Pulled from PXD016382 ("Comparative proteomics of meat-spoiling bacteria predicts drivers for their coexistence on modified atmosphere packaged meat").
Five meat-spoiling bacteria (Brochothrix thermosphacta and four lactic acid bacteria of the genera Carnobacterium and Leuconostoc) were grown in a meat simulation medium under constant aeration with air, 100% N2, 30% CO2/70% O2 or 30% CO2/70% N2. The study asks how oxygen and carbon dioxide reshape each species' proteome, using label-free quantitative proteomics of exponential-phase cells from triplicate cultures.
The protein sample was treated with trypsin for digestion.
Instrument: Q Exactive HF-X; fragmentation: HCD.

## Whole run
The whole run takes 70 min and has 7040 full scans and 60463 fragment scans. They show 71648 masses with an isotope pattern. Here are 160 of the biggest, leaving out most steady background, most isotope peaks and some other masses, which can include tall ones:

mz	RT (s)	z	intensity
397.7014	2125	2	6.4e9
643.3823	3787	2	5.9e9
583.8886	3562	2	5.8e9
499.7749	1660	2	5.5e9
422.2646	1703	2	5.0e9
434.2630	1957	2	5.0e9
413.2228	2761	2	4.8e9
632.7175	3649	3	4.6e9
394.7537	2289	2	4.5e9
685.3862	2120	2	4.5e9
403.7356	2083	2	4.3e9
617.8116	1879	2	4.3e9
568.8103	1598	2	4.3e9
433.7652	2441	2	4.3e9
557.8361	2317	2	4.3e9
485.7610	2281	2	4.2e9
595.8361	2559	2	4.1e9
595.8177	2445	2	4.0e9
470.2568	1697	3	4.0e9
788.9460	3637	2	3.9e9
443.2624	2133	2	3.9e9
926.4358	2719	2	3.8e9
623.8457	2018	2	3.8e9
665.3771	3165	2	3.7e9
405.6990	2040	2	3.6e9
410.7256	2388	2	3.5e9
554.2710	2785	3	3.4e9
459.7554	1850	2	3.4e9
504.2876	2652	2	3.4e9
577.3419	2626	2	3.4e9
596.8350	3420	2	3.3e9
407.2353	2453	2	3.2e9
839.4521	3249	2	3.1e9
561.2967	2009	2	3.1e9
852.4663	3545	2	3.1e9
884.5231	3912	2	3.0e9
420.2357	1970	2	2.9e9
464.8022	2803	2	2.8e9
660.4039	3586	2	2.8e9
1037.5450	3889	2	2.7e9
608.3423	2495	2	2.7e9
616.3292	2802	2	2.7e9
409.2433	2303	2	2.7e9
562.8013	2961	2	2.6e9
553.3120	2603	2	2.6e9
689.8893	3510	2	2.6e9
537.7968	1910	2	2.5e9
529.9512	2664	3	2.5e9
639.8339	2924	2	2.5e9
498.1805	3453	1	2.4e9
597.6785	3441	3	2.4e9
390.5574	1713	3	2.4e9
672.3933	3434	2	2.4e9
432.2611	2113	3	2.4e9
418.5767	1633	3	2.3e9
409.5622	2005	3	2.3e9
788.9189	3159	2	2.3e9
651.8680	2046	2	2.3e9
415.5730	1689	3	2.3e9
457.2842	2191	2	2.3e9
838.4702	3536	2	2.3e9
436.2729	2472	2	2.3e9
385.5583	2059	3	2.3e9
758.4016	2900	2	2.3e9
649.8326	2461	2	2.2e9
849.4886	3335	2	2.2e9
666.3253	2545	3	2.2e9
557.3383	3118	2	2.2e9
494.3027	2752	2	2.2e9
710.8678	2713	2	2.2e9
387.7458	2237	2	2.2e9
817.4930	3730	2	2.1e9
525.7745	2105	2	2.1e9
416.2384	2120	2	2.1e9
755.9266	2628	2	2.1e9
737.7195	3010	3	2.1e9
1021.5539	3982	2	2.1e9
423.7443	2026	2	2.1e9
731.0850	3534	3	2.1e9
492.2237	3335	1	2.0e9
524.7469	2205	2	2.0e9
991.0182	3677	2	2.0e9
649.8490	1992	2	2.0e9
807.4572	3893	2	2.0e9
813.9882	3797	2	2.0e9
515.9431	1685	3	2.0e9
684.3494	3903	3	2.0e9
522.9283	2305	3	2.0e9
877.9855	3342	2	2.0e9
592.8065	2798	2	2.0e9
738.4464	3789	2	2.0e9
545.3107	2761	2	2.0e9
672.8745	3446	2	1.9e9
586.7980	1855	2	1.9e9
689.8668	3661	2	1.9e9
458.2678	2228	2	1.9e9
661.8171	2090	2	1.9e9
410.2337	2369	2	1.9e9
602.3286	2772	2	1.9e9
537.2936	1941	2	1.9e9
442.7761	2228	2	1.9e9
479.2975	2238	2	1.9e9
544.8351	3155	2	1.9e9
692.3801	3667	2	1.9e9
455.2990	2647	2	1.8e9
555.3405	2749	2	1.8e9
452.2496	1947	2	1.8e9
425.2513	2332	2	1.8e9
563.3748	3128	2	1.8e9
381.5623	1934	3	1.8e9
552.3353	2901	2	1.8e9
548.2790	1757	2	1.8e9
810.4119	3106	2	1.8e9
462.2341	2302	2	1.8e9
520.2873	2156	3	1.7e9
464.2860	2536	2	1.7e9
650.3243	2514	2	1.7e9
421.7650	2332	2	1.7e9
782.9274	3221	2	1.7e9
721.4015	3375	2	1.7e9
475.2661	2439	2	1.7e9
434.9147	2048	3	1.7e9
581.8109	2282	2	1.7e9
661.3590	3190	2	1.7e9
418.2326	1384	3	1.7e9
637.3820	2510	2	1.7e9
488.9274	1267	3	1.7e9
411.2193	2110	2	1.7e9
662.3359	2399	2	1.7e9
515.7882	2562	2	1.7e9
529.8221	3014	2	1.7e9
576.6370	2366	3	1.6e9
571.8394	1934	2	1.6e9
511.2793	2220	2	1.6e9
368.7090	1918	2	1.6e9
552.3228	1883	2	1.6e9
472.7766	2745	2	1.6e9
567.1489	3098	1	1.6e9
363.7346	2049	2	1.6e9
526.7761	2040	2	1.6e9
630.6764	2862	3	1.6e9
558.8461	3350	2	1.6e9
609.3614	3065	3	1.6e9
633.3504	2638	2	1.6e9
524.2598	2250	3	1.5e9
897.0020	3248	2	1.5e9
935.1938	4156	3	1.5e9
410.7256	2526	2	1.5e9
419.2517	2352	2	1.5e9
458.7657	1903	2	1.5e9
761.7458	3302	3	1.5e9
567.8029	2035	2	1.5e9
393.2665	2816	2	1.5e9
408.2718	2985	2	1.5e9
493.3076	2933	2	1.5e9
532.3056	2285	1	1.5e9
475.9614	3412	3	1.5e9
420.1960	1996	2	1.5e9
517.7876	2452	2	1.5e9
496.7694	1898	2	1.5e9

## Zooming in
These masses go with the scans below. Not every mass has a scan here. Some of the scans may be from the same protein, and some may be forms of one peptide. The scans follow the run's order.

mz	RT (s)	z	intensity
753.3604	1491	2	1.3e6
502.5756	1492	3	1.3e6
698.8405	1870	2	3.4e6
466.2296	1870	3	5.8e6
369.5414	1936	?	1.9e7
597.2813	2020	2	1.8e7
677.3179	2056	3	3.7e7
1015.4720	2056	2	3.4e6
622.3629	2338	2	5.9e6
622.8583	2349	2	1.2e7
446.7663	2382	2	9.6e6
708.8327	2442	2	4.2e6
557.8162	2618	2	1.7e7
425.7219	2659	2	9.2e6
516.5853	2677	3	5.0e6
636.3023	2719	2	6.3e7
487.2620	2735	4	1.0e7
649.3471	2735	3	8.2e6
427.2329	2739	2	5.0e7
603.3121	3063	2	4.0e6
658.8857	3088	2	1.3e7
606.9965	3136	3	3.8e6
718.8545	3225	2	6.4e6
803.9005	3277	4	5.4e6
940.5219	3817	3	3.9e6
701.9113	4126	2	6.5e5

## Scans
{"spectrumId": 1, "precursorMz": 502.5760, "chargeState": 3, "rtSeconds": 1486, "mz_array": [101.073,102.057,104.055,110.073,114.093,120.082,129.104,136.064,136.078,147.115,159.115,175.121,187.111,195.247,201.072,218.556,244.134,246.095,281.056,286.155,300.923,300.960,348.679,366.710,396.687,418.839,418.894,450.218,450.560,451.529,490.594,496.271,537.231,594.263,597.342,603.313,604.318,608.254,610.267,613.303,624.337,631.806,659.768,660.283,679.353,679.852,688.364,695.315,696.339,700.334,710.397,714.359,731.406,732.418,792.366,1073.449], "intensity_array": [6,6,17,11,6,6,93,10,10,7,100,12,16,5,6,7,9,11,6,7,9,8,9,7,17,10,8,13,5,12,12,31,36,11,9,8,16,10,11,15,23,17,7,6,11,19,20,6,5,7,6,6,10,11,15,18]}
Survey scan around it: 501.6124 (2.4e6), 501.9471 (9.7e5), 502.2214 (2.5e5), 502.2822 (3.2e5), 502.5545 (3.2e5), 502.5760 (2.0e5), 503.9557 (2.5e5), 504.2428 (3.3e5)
Peak identities: 102.06 -> a1, 104.06 -> Imm-M, 129.10 -> y1-18, 147.12 -> y1, 286.16 -> b2, 396.69 -> y7(2+), 594.26 -> y5, 613.30 -> b5, 695.32 -> y6, 696.34 -> b6-18, 792.37 -> y7
Proposed sequence: ERPTETPTSDNMK, fairly confident
Protein: Aryl-phospho-beta-d-glucosidase (bglH, A0A2X0QLW6)

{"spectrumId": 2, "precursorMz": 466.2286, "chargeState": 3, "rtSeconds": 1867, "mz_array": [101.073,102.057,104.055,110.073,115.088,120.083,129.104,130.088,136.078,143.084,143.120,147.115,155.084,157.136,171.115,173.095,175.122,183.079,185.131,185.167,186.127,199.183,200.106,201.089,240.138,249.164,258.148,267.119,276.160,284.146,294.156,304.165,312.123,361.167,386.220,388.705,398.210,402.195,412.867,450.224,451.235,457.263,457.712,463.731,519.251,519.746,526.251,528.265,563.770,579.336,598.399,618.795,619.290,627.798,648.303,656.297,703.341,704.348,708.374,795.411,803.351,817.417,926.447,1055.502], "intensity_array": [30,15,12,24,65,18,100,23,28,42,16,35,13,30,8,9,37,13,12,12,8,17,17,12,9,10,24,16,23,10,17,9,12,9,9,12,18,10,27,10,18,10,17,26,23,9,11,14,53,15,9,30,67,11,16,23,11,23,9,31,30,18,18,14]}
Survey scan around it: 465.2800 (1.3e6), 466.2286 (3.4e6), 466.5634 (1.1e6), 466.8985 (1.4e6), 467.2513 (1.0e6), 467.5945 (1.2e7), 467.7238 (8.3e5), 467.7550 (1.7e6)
Peak identities: 101.07 -> Imm-Q, 102.06 -> Imm-E, 104.06 -> Imm-M, 115.09 -> a2, 120.08 -> Imm-F, 143.08 -> b2, 175.12 -> y1, 304.17 -> y2, 398.21 -> y6(2+), 451.24 -> y3, 463.73 -> y7(2+), 519.25 -> y8-18(2+), 519.75 -> y8-17(2+), 563.77 -> y9(2+), 579.34 -> y4, 618.80 -> y10-18(2+), 619.29 -> y10-17(2+), 627.80 -> y10(2+), 708.37 -> y5, 795.41 -> y6, 926.45 -> y7, 1055.50 -> y8
Proposed sequence: AAQAEMSEKFER, confident
Protein: Ribosome biogenesis GTPase A (ylqF, A0A1D2LWK7)

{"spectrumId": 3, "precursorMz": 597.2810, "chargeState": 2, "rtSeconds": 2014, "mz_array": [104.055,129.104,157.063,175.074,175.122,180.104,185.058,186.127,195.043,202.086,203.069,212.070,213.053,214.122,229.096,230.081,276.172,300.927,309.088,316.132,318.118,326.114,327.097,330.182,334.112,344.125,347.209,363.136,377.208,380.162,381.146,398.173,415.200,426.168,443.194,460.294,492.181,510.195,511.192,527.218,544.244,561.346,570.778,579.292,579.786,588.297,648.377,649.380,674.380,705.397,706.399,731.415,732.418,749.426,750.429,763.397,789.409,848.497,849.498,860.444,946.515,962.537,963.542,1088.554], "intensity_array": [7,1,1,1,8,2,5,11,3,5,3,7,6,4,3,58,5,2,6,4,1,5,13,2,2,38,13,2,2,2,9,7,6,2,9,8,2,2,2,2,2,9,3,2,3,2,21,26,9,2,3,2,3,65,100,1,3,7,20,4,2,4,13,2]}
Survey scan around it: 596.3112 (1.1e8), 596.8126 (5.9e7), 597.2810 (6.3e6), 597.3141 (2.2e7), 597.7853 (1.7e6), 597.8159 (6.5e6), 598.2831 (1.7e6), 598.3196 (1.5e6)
Peak identities: 104.06 -> Imm-M, 129.10 -> y1-18, 175.07 -> a2, 185.06 -> b2-18, 203.07 -> b2, 334.11 -> b3, 377.21 -> y3, 674.38 -> y6, 789.41 -> y7, 860.44 -> y8
Proposed sequence: SDMADPSITEK, fairly confident
Protein: Ribosome biogenesis GTPase A (ylqF, A0A1D2LWK7)
Likely co-fragmented peptide: DNNVTSTIATR, 2+, precursor 596.31. Ions: 175.12 -> y1, 230.08 -> b2, 276.17 -> y2, 344.13 -> b3, 347.21 -> y3, 443.19 -> b4, 460.29 -> y4, 544.24 -> b5, 561.35 -> y5, 648.38 -> y6, 749.43 -> y7, 848.50 -> y8, 962.54 -> y9

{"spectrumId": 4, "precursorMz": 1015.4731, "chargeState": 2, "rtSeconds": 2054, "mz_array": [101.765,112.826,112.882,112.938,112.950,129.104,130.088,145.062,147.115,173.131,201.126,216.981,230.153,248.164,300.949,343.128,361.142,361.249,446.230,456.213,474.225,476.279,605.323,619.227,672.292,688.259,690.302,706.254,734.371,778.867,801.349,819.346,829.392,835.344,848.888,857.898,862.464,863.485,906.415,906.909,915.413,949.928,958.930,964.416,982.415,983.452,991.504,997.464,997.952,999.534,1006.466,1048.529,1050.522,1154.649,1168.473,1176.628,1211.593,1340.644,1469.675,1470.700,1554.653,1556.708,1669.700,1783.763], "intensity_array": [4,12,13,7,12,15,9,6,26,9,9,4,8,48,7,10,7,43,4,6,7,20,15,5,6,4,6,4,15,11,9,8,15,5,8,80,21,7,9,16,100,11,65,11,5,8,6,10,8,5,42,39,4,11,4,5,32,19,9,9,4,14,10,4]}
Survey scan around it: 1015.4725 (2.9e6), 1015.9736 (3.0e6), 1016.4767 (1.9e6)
Peak identities: 129.10 -> y1-18, 130.09 -> y1-17, 147.12 -> y1, 173.13 -> a2, 201.13 -> b2, 230.15 -> y2-18, 248.16 -> y2, 361.14 -> int. SN(deam)GT, 361.25 -> y3, 446.23 -> a5, 456.21 -> b5-18, 474.23 -> b5, 476.28 -> y4, 605.32 -> y5, 672.29 -> b7-18, 690.30 -> b7, 734.37 -> y6, 778.87 -> y13(2+), 819.35 -> b8, 829.39 -> y14(2+), 835.34 -> b15(2+), 848.89 -> y15-18(2+), 857.90 -> y15(2+), 862.46 -> y7, 906.42 -> y16-18(2+), 906.91 -> y16-17(2+), 915.41 -> y16(2+), 949.93 -> y17-18(2+), 958.93 -> y17(2+), 982.42 -> b9, 991.50 -> y8, 1006.47 -> p-18(2+), 1048.53 -> y9, 1168.47 -> b11, 1211.59 -> y10, 1340.64 -> y11, 1469.68 -> y12, 1554.65 -> b14, 1556.71 -> y13, 1669.70 -> b15
Proposed sequence: ISN(deam)GTSEEYGEKEEDLTK, confident
Protein: Bacteriocin transport accessory protein (BTBSAS_310005, A0A2X0S3K6)

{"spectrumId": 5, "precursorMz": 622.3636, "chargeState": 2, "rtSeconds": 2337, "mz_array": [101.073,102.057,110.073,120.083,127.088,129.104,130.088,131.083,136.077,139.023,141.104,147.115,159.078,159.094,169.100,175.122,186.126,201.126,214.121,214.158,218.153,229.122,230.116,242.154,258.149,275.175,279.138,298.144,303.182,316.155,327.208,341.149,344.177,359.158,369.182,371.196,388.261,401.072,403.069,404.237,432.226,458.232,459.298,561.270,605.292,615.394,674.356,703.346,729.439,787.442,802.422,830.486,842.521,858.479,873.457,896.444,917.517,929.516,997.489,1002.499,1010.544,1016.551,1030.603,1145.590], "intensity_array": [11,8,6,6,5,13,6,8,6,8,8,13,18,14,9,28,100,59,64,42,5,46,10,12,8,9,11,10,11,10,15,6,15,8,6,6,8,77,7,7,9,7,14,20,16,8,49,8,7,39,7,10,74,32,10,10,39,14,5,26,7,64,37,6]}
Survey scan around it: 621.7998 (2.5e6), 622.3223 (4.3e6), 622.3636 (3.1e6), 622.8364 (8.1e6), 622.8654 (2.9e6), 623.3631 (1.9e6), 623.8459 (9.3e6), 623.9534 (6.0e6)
Peak identities: 101.07 -> Imm-Q, 129.10 -> y1-18, 130.09 -> y1-17, 147.12 -> y1, 186.13 -> a2, 214.12 -> b2, 258.15 -> y2-17, 275.18 -> y2, 327.21 -> b3, 388.26 -> y3, 459.30 -> y4, 615.39 -> y6, 729.44 -> y7, 830.49 -> y8, 917.52 -> y9, 1030.60 -> y10
Proposed sequence: NVISTNGVAIQK, confident
Protein: Glycoside hydrolase family 1 protein (CNY62_04770, A0A291C192)
Likely co-fragmented peptide: VESAAILEEQR, 2+, precursor 622.84. Ions: 175.12 -> y1, 229.12 -> b2, 303.18 -> y2, 316.16 -> b3, 432.23 -> y3, 458.23 -> b5, 561.27 -> y4, 674.36 -> y5, 787.44 -> y6, 858.48 -> y7, 929.52 -> y8, 1016.55 -> y9, 1145.59 -> y10

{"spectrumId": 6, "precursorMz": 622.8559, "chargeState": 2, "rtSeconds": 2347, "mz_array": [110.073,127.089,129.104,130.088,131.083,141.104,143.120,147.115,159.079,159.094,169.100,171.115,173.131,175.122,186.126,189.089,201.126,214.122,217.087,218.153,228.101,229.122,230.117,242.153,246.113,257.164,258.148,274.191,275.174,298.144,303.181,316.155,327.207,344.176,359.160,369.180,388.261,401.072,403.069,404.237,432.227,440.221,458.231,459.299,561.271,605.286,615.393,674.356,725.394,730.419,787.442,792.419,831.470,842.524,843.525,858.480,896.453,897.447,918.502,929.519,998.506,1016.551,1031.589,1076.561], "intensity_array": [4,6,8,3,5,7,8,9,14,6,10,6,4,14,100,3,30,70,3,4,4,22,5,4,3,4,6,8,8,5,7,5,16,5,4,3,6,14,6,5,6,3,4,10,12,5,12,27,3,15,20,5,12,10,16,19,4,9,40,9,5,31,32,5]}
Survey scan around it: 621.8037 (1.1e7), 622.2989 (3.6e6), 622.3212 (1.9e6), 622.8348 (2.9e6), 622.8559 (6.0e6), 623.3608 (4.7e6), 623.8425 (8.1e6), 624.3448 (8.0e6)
Compared with scan 5, the neutral mass is about 0.98 Da heavier. Recurring here: that scan's b2, b3, y1, y2, y3, y4 and y6. Moved by the same mass: that scan's y7 to 730.42, y8 to 831.47, y9 to 918.50, y10 to 1031.59.
Peak identities: 129.10 -> y1-18, 130.09 -> y1-17, 143.12 -> int. VA-28, 147.12 -> y1, 171.12 -> int. VA, 173.13 -> int. IS-28, 186.13 -> a2, 189.09 -> int. ST, 201.13 -> int. IS, 214.12 -> b2, 217.09 -> int. TN(deam), 242.15 -> int. IQ, 257.16 -> y2-18, 258.15 -> y2-17, 275.17 -> y2, 327.21 -> b3, 388.26 -> y3, 459.30 -> y4, 615.39 -> y6, 730.42 -> y7, 831.47 -> y8, 918.50 -> y9, 1031.59 -> y10
Proposed sequence: NVISTN(deam)GVAIQK, confident
Protein: Glycoside hydrolase family 1 protein (CNY62_04770, A0A291C192)

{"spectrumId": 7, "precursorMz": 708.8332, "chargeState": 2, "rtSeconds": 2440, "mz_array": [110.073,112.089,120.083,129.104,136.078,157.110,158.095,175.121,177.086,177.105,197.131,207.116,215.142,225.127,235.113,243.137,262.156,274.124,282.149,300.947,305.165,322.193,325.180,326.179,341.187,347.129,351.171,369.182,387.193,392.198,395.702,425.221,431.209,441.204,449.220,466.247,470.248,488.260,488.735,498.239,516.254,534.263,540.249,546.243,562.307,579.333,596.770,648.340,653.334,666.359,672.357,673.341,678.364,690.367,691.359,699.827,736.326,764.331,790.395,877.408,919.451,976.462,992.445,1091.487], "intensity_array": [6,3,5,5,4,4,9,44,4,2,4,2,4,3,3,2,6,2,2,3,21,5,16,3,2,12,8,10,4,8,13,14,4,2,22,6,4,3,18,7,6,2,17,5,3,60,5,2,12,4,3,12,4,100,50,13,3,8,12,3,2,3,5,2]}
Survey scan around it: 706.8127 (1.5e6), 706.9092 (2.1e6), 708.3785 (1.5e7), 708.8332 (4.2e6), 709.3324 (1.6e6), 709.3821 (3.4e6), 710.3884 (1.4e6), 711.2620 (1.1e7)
Peak identities: 110.07 -> Imm-H, 112.09 -> Imm-R-17, 136.08 -> Imm-Y, 157.11 -> y1-18, 158.10 -> y1-17, 175.12 -> y1, 197.13 -> a2, 207.12 -> b2-18, 225.13 -> b2, 262.16 -> y2, 326.18 -> b3, 387.19 -> int. LTDG, 395.70 -> y6(2+), 425.22 -> y3, 441.20 -> b4, 488.74 -> y8(2+), 540.25 -> y4, 546.24 -> y9(2+), 596.77 -> y10(2+), 653.33 -> y5, 699.83 -> p-18(2+), 764.33 -> b7, 790.40 -> y6, 877.41 -> b8, 976.46 -> y8, 992.45 -> b9, 1091.49 -> y9
Proposed sequence: (pyro)-QLTDGEHIDYSR, confident
Protein: Ribosome biogenesis GTPase A (ylqF, A0A1D2LWK7)

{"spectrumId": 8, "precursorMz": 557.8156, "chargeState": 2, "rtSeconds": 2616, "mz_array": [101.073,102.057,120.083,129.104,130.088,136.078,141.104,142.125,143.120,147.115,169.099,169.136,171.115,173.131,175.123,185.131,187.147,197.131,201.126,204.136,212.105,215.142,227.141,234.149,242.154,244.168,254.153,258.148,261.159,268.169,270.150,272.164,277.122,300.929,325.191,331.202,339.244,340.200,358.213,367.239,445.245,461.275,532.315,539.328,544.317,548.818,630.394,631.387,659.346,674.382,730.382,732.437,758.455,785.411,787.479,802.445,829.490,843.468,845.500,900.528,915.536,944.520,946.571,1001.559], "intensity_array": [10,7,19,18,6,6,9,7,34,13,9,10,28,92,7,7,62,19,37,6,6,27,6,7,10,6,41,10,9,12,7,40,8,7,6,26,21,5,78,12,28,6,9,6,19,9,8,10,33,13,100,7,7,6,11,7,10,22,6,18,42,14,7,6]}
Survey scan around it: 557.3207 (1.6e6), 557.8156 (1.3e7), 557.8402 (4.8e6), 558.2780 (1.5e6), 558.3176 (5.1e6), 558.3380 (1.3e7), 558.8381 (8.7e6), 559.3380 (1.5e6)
Peak identities: 129.10 -> y1-18, 130.09 -> y1-17, 143.12 -> a2, 147.12 -> y1, 171.12 -> b2, 185.13 -> int. IA, 187.15 -> int. LT-28, 197.13 -> int. LT-18, 204.14 -> y2, 212.11 -> int. PGG, 215.14 -> int. LT, 244.17 -> a3, 254.15 -> b3-18, 261.16 -> y3, 272.16 -> b3, 340.20 -> y4-18, 358.21 -> y4, 367.24 -> b4-18, 445.25 -> y5, 544.32 -> y6, 659.35 -> y7, 730.38 -> y8, 843.47 -> y9, 944.52 -> y10
Proposed sequence: GLTIADVSPGGK, confident
Protein: Glycoside hydrolase family 1 protein (CNY62_04770, A0A291C192)

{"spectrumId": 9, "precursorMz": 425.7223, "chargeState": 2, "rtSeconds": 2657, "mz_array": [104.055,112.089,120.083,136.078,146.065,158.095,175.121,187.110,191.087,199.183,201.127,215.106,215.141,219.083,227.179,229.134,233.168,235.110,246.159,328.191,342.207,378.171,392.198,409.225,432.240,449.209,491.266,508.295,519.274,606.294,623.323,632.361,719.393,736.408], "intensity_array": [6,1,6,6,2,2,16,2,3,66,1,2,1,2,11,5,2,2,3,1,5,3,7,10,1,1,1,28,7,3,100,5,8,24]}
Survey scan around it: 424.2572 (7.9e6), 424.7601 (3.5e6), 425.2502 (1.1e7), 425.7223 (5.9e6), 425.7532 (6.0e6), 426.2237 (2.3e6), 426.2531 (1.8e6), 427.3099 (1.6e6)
Peak identities: 104.06 -> Imm-M, 112.09 -> Imm-R-17, 158.10 -> y1-17, 175.12 -> y1, 191.09 -> a2, 219.08 -> b2, 229.13 -> y2-17, 246.16 -> y2, 432.24 -> y3, 519.27 -> y4, 632.36 -> y5, 719.39 -> y6
Proposed sequence: MSISWAR, confident
Protein: Glycoside hydrolase family 1 protein (CNY62_04770, A0A291C192)

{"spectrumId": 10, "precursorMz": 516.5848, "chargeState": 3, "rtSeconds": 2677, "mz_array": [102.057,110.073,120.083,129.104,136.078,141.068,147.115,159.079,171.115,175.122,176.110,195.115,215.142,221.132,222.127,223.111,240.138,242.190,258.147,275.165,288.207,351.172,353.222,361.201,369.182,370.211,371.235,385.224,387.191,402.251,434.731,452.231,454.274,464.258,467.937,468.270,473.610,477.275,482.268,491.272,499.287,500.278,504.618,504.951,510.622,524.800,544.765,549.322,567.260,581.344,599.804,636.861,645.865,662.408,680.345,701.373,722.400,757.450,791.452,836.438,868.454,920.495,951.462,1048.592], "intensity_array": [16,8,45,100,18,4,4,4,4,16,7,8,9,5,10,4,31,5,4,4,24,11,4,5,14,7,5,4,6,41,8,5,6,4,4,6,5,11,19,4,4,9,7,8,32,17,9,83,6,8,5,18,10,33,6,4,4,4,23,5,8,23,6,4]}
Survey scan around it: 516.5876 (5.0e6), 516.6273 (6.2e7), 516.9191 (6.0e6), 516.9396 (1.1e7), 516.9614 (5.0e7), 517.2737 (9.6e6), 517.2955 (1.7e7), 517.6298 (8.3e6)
Peak identities: 110.07 -> Imm-H, 120.08 -> Imm-F, 136.08 -> Imm-Y, 147.12 -> y1, 159.08 -> a2, 599.80 -> y10(2+)
Proposed sequence: GEYPTYAHSFFTK, tentative
Protein: Glycoside hydrolase family 1 protein (CNY62_04770, A0A291C192), if the peptide is right

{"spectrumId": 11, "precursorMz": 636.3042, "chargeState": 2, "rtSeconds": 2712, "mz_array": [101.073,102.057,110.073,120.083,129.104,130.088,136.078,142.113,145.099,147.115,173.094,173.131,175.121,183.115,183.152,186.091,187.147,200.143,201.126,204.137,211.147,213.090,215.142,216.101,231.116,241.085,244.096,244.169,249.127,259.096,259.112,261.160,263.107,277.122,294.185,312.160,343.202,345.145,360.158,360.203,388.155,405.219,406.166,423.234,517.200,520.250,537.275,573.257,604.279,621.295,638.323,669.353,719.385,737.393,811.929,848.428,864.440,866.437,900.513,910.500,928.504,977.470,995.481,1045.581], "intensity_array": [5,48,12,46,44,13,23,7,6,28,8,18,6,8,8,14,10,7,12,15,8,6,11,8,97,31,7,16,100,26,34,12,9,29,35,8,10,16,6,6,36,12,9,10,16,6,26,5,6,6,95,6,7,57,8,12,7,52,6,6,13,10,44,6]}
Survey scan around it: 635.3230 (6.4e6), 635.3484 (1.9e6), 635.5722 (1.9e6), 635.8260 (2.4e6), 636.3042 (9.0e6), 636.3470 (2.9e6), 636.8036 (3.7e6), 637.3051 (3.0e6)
Peak identities: 102.06 -> a1, 120.08 -> Imm-F, 129.10 -> y1-18, 130.09 -> y1-17, 147.12 -> y1, 173.13 -> int. VT-28, 183.12 -> int. VT-18, 201.13 -> int. VT, 216.10 -> int. TN, 241.09 -> int. EE-18, 244.10 -> int. NE, 249.13 -> a2, 259.10 -> int. EE, 259.11 -> b2-18, 277.12 -> b2, 294.19 -> y2, 345.15 -> int. TNE, 388.16 -> b3-18, 405.22 -> y3-18, 406.17 -> b3, 423.23 -> y3, 517.20 -> b4-18, 520.25 -> y4-17, 537.28 -> y4, 621.30 -> y5-17, 638.32 -> y5, 719.39 -> y6-18, 737.39 -> y6, 848.43 -> y7-18, 866.44 -> y7, 977.47 -> y8-18, 995.48 -> y8
Proposed sequence: EFEEVTNEFK, confident
Protein: Bacteriocin transport accessory protein (BTBSAS_310005, A0A2X0S3K6)

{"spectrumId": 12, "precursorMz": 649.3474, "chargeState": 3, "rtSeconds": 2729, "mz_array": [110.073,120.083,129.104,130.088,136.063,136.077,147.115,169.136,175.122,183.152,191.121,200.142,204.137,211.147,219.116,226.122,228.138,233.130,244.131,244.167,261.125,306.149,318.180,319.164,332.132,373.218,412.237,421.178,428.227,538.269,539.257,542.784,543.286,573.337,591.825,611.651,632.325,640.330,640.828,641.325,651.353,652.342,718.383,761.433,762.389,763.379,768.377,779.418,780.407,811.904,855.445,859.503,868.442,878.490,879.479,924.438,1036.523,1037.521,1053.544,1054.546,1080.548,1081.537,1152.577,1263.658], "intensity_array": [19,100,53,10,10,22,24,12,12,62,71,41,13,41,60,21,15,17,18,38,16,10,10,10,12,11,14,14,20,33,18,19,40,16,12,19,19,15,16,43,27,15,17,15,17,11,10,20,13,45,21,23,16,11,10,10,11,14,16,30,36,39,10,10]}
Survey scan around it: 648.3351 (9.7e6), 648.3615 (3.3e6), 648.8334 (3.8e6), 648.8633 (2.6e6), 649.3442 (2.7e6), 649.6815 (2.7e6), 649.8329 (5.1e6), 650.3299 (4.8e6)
Peak identities: 110.07 -> Imm-H, 129.10 -> y1-18, 130.09 -> y1-17, 147.12 -> y1, 183.15 -> a2, 211.15 -> b2, 412.24 -> y3, 611.65 -> y16(3+), 632.33 -> y10(2+), 768.38 -> y13(2+), 811.90 -> y14(2+), 868.44 -> y15(2+), 1263.66 -> y10
Proposed sequence: LPISSANPMMHEIIHQK, fairly confident
Protein: Ribosome biogenesis GTPase A (ylqF, A0A1D2LWK7)

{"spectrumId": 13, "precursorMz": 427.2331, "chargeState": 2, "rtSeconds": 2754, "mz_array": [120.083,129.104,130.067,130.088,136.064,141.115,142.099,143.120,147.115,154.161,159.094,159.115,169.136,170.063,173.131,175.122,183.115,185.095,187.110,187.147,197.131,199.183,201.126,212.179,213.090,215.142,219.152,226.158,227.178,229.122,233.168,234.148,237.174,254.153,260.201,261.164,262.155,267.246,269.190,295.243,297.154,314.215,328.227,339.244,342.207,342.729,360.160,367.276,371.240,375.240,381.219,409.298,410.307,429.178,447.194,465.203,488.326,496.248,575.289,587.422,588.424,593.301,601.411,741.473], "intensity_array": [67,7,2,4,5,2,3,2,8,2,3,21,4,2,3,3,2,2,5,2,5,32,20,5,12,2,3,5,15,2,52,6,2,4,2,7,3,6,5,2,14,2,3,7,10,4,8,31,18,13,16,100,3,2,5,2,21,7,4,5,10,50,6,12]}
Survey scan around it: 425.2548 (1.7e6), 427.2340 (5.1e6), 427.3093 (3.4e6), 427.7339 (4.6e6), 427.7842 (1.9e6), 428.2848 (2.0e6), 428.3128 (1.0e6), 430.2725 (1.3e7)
Peak identities: 120.08 -> Imm-F, 129.10 -> y1-18, 130.09 -> y1-17, 147.12 -> y1, 233.17 -> a2, 234.15 -> y2, 261.16 -> b2, 297.15 -> y5(2+), 360.16 -> int. PDF, 381.22 -> y3, 447.19 -> int. PDFS, 496.25 -> y4, 575.29 -> y5-18, 593.30 -> y5
Proposed sequence: FLPDFSK, confident
Protein: Bacteriocin transport accessory protein (BTBSAS_310005, A0A2X0S3K6)

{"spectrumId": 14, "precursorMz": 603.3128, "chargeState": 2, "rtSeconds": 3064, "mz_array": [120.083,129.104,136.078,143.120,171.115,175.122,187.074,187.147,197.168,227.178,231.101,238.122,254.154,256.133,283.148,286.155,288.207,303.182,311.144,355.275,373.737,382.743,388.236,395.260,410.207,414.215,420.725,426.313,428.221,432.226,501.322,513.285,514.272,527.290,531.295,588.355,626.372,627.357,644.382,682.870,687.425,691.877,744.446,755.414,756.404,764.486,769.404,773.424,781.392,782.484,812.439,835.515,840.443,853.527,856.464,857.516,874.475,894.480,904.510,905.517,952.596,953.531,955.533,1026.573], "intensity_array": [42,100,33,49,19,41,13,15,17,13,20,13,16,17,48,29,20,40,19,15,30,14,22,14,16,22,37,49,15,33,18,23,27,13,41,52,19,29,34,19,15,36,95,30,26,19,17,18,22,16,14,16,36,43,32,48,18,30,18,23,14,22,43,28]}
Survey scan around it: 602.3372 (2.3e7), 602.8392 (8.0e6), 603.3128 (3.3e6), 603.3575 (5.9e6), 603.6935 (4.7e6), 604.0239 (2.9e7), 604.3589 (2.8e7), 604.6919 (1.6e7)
Peak identities: 120.08 -> Imm-F, 136.08 -> Imm-Y, 175.12 -> y1, 283.15 -> a2, 311.14 -> b2, 781.39 -> y6, 894.48 -> y7
Proposed sequence: FYLNTLYDR as its M+1 isotope, doubtful
Protein: Aryl-phospho-beta-d-glucosidase (bglH, A0A2X0QLW6), if the peptide is right

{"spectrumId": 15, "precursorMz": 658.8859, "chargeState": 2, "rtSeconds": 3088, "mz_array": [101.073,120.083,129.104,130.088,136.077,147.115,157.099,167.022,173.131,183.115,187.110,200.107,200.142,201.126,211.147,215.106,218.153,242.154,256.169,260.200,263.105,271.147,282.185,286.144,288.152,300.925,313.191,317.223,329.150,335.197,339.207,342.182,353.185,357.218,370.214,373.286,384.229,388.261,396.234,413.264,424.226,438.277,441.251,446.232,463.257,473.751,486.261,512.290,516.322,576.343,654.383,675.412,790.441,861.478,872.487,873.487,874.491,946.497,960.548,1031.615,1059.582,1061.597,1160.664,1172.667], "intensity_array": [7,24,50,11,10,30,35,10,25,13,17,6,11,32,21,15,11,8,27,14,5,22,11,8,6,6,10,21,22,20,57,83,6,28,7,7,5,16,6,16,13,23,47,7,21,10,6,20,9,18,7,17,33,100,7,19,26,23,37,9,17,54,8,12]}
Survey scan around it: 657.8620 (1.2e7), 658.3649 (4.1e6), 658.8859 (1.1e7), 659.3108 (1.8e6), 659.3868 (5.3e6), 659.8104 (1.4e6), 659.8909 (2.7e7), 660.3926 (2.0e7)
Peak identities: 101.07 -> Imm-Q, 129.10 -> a2, 130.09 -> y1-17, 147.12 -> y1, 157.10 -> b2, 173.13 -> int. VT-28, 183.12 -> int. VT-18, 187.11 -> int. DV-28, 201.13 -> int. VT, 215.11 -> int. DV, 242.15 -> int. IQ, 256.17 -> b3, 286.14 -> int. VAD, 335.20 -> y3, 339.21 -> b4-18, 357.22 -> b4, 438.28 -> b5-18, 446.23 -> y4-17, 463.26 -> y4, 576.34 -> y5, 675.41 -> y6, 790.44 -> y7, 861.48 -> y8, 960.55 -> y9, 1061.60 -> y10, 1160.66 -> y11
Proposed sequence: GVVTVADVIQSTK, confident
Protein: Uncharacterized protein (CNY62_08835, A0A1D2KYD2)

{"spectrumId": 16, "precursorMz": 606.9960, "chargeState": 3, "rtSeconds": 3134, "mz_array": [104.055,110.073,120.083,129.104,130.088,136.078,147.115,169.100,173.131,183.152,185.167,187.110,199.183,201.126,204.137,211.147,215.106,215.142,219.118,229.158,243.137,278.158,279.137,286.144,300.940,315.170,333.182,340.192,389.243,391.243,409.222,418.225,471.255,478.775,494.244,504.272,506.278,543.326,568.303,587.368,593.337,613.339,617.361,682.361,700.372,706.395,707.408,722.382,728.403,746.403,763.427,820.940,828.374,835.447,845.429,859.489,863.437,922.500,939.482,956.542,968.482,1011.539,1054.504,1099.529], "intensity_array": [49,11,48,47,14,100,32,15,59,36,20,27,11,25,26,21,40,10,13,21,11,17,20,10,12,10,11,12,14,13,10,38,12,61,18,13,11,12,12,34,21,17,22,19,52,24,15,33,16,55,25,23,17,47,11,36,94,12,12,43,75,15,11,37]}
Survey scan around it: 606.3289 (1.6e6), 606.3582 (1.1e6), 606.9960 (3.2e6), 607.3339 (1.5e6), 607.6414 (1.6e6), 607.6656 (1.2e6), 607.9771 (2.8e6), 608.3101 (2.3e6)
Peak identities: 129.10 -> y1-18, 130.09 -> y1-17, 136.08 -> Imm-Y, 147.12 -> y1, 199.18 -> a2, 340.19 -> int. PLE, 389.24 -> y3, 478.78 -> y8(2+), 504.27 -> y4, 568.30 -> int. PLEID, 613.34 -> b5, 617.36 -> y5, 682.36 -> b6-18, 700.37 -> b6, 746.40 -> y6, 835.45 -> a7, 845.43 -> b7-18, 859.49 -> y7, 863.44 -> b7, 956.54 -> y8
Proposed sequence: LLRDDSYPLEIDLEK, confident
Protein: Glycoside hydrolase family 1 protein (CNY62_04770, A0A291C192)
Likely co-fragmented peptide: MSHISTGGGASLEFIEGK, 3+, precursor 607.64. Ions: 204.14 -> y2, 333.18 -> y3, 593.34 -> y5, 722.38 -> y6, 828.37 -> b9, 922.50 -> y8, 1099.53 -> b12

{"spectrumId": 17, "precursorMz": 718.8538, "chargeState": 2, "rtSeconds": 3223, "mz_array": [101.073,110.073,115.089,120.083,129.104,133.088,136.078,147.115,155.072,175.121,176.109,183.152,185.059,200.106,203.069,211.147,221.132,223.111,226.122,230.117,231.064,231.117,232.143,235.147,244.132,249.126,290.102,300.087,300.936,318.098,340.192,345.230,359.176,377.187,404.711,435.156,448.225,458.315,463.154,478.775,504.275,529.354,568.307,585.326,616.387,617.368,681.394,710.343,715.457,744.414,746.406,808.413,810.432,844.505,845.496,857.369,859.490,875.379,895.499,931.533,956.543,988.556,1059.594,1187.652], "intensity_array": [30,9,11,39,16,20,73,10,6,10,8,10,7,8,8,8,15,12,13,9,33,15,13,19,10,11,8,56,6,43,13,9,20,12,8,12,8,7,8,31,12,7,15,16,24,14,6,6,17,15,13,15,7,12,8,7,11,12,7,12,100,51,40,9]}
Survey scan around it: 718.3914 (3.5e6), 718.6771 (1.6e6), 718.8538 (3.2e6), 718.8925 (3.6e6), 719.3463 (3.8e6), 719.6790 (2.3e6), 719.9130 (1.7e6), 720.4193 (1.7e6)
Compared with scan 16, this peptide measures about 382.27 Da lighter. Recurring here: scan 16's y1, y4, y6, y7, y8 and y8(2+). Shifted by that mass: scan 16's b5 to 231.06 (b2 here), b6 to 318.10 (b3 here).
Peak identities: 129.10 -> y1-18, 136.08 -> Imm-Y, 147.12 -> y1, 203.07 -> a2, 231.06 -> b2, 290.10 -> a3, 300.09 -> b3-18, 318.10 -> b3, 340.19 -> int. PLE, 463.15 -> b4-18, 478.78 -> y8(2+), 504.28 -> y4, 568.31 -> int. PLEID, 681.39 -> int. PLEIDL, 710.34 -> p-17(2+), 746.41 -> y6, 859.49 -> y7, 956.54 -> y8
Proposed sequence: DDSYPLEIDLEK, confident
Protein: Glycoside hydrolase family 1 protein (CNY62_04770, A0A291C192)

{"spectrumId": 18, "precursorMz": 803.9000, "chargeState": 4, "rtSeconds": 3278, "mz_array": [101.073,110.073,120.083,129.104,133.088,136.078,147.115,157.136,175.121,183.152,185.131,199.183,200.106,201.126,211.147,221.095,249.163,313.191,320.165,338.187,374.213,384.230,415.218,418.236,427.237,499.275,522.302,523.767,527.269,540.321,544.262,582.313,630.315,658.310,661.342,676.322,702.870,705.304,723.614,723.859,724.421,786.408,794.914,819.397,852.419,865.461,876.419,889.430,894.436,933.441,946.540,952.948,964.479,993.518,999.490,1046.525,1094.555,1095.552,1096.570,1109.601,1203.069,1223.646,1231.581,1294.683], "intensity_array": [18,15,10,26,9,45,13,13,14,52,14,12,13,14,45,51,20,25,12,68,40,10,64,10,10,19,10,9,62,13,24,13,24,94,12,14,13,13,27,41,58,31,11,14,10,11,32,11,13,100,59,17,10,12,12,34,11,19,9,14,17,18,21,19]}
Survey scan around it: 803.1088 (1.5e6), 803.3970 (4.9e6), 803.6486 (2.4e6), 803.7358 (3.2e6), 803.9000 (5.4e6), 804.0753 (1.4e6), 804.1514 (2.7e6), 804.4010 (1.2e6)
Peak identities: 110.07 -> Imm-H, 136.08 -> Imm-Y, 175.12 -> y1, 221.10 -> b2, 320.17 -> b3, 338.19 -> y2, 705.30 -> y5, 894.44 -> y24(3+), 952.95 -> y17(2+), 964.48 -> y26(3+), 1203.07 -> y22(2+)
Proposed sequence: YGVPLYISENGLGAVDKVEEDGSIHDDYR as its M+2 isotope, fairly confident
Protein: Glycoside hydrolase family 1 protein (CNY62_04770, A0A291C192)

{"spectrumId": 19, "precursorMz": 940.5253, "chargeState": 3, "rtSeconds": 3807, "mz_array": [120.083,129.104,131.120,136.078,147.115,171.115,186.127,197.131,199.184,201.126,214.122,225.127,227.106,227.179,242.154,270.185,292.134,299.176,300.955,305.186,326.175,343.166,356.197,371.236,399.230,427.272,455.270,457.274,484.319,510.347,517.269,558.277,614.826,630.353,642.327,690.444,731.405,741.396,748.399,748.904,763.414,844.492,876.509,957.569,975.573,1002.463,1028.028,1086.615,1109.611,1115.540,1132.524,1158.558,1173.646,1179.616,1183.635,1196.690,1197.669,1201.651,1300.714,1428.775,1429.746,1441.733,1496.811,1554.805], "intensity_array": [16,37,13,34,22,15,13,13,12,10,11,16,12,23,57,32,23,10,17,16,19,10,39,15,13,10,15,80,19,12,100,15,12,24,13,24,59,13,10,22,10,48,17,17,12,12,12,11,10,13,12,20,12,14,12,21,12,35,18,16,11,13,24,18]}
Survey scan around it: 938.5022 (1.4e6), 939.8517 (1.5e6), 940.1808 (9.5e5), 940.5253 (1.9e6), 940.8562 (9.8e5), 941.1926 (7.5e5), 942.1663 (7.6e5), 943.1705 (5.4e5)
Peak identities: 120.08 -> Imm-F, 129.10 -> y1-18, 136.08 -> Imm-Y, 147.12 -> y1, 242.15 -> int. LGA, 292.13 -> b2, 299.18 -> int. GLGA, 305.19 -> y3, 326.18 -> int. LPD, 343.17 -> int. VEN, 457.27 -> int. ELIT, 517.27 -> y5, 630.35 -> y6, 731.41 -> y7, 763.41 -> b6, 844.49 -> y8, 876.51 -> b7, 957.57 -> y9, 975.57 -> b8, 1086.62 -> y10, 1183.64 -> y11-18, 1201.65 -> y11, 1300.71 -> y12, 1428.78 -> y14
Proposed sequence: YQKPVFIVENGLGAVDELITLPDGTK as its M+3 isotope, leaning / YQKPVFIVEN(deam)GLGAVDELITLPDGTK as its M+2 isotope, doubtful
A deamidated peptide is hard to tell from a heavier isotope of the unmodified one.
Protein: Aryl-phospho-beta-d-glucosidase (bglH, A0A2X0QLW6)

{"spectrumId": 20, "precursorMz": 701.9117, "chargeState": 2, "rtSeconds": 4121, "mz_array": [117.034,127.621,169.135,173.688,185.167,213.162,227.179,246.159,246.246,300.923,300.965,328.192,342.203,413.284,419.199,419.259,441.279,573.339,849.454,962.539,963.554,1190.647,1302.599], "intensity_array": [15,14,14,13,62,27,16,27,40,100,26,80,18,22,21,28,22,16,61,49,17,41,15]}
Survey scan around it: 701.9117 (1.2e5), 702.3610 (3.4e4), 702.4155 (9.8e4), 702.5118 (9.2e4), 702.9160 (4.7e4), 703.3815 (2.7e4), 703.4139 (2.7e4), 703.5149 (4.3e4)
Peak identities: 185.17 -> a2, 213.16 -> b2, 227.18 -> int. II, 246.16 -> y2, 328.19 -> b3, 342.20 -> int. DII, 441.28 -> b4, 573.34 -> y5, 849.45 -> y7, 962.54 -> y8, 1190.65 -> y10
Proposed sequence: LVDIIFELVDAR, confident
Protein: Ribosome biogenesis GTPase A (ylqF, A0A1D2LWK7)

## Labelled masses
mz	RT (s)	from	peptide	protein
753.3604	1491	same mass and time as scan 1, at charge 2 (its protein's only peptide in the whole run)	ERPTETPTSDNMK	bglH (rests on one peptide)
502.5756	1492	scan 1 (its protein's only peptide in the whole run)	ERPTETPTSDNMK	bglH (rests on one peptide)
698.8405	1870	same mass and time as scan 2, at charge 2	AAQAEMSEKFER	ylqF
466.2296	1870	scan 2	AAQAEMSEKFER	ylqF
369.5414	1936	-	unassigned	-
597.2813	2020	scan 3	SDMADPSITEK	ylqF
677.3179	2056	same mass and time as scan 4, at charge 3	ISN(deam)GTSEEYGEKEEDLTK	Bacteriocin transport accessory protein (A0A2X0S3K6)
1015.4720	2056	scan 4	ISN(deam)GTSEEYGEKEEDLTK	Bacteriocin transport accessory protein (A0A2X0S3K6)
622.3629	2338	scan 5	NVISTNGVAIQK	Glycoside hydrolase family 1 protein (A0A291C192)
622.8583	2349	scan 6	NVISTN(deam)GVAIQK	Glycoside hydrolase family 1 protein (A0A291C192)
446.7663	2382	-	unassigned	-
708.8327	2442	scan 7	(pyro)-QLTDGEHIDYSR	ylqF
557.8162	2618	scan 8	GLTIADVSPGGK	Glycoside hydrolase family 1 protein (A0A291C192)
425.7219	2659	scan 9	MSISWAR	Glycoside hydrolase family 1 protein (A0A291C192)
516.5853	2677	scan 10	GEYPTYAHSFFTK (uncertain)	Glycoside hydrolase family 1 protein (A0A291C192), if the peptide is right
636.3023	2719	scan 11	EFEEVTNEFK	Bacteriocin transport accessory protein (A0A2X0S3K6)
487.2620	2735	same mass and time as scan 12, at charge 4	LPISSANPMMHEIIHQK	ylqF
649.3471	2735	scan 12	LPISSANPMMHEIIHQK	ylqF
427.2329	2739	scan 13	FLPDFSK	Bacteriocin transport accessory protein (A0A2X0S3K6)
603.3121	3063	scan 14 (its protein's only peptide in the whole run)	FYLNTLYDR as its M+1 isotope (only a guess)	bglH, if the peptide is right (rests on one peptide)
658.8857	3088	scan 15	GVVTVADVIQSTK	Uncharacterized protein (A0A1D2KYD2)
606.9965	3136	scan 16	LLRDDSYPLEIDLEK	Glycoside hydrolase family 1 protein (A0A291C192)
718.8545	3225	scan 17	DDSYPLEIDLEK	Glycoside hydrolase family 1 protein (A0A291C192)
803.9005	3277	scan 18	YGVPLYISENGLGAVDKVEEDGSIHDDYR as its M+2 isotope	Glycoside hydrolase family 1 protein (A0A291C192)
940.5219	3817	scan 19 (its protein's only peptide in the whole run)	YQKPVFIVENGLGAVDELITLPDGTK as its M+3 isotope (uncertain)	bglH (rests on one peptide)
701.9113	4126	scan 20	LVDIIFELVDAR	ylqF

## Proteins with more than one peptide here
- Scans 1 and 19: 2 peptides of Aryl-phospho-beta-d-glucosidase (bglH, A0A2X0QLW6). These scans cover residues 41-53 and 353-378 of its 467 residues. Scan 14 may belong here too.
- Scans 2, 3, 7, 12 and 20: 5 peptides of Ribosome biogenesis GTPase A (ylqF, A0A1D2LWK7). These scans cover residues 23-51, 60-70, 99-110 and 245-256 of its 298 residues.
- Scans 4, 11 and 13: 3 peptides of Bacteriocin transport accessory protein (BTBSAS_310005, A0A2X0S3K6). These scans cover residues 109-115, 139-148 and 158-175 of its 180 residues.
- Scans 5, 6, 8, 9, 16, 17 and 18: 6 peptides of Glycoside hydrolase family 1 protein (CNY62_04770, A0A291C192). These scans cover residues 30-41, 46-60, 92-98, 364-392 and 465-476 of its 476 residues. Scan 10 may belong here too.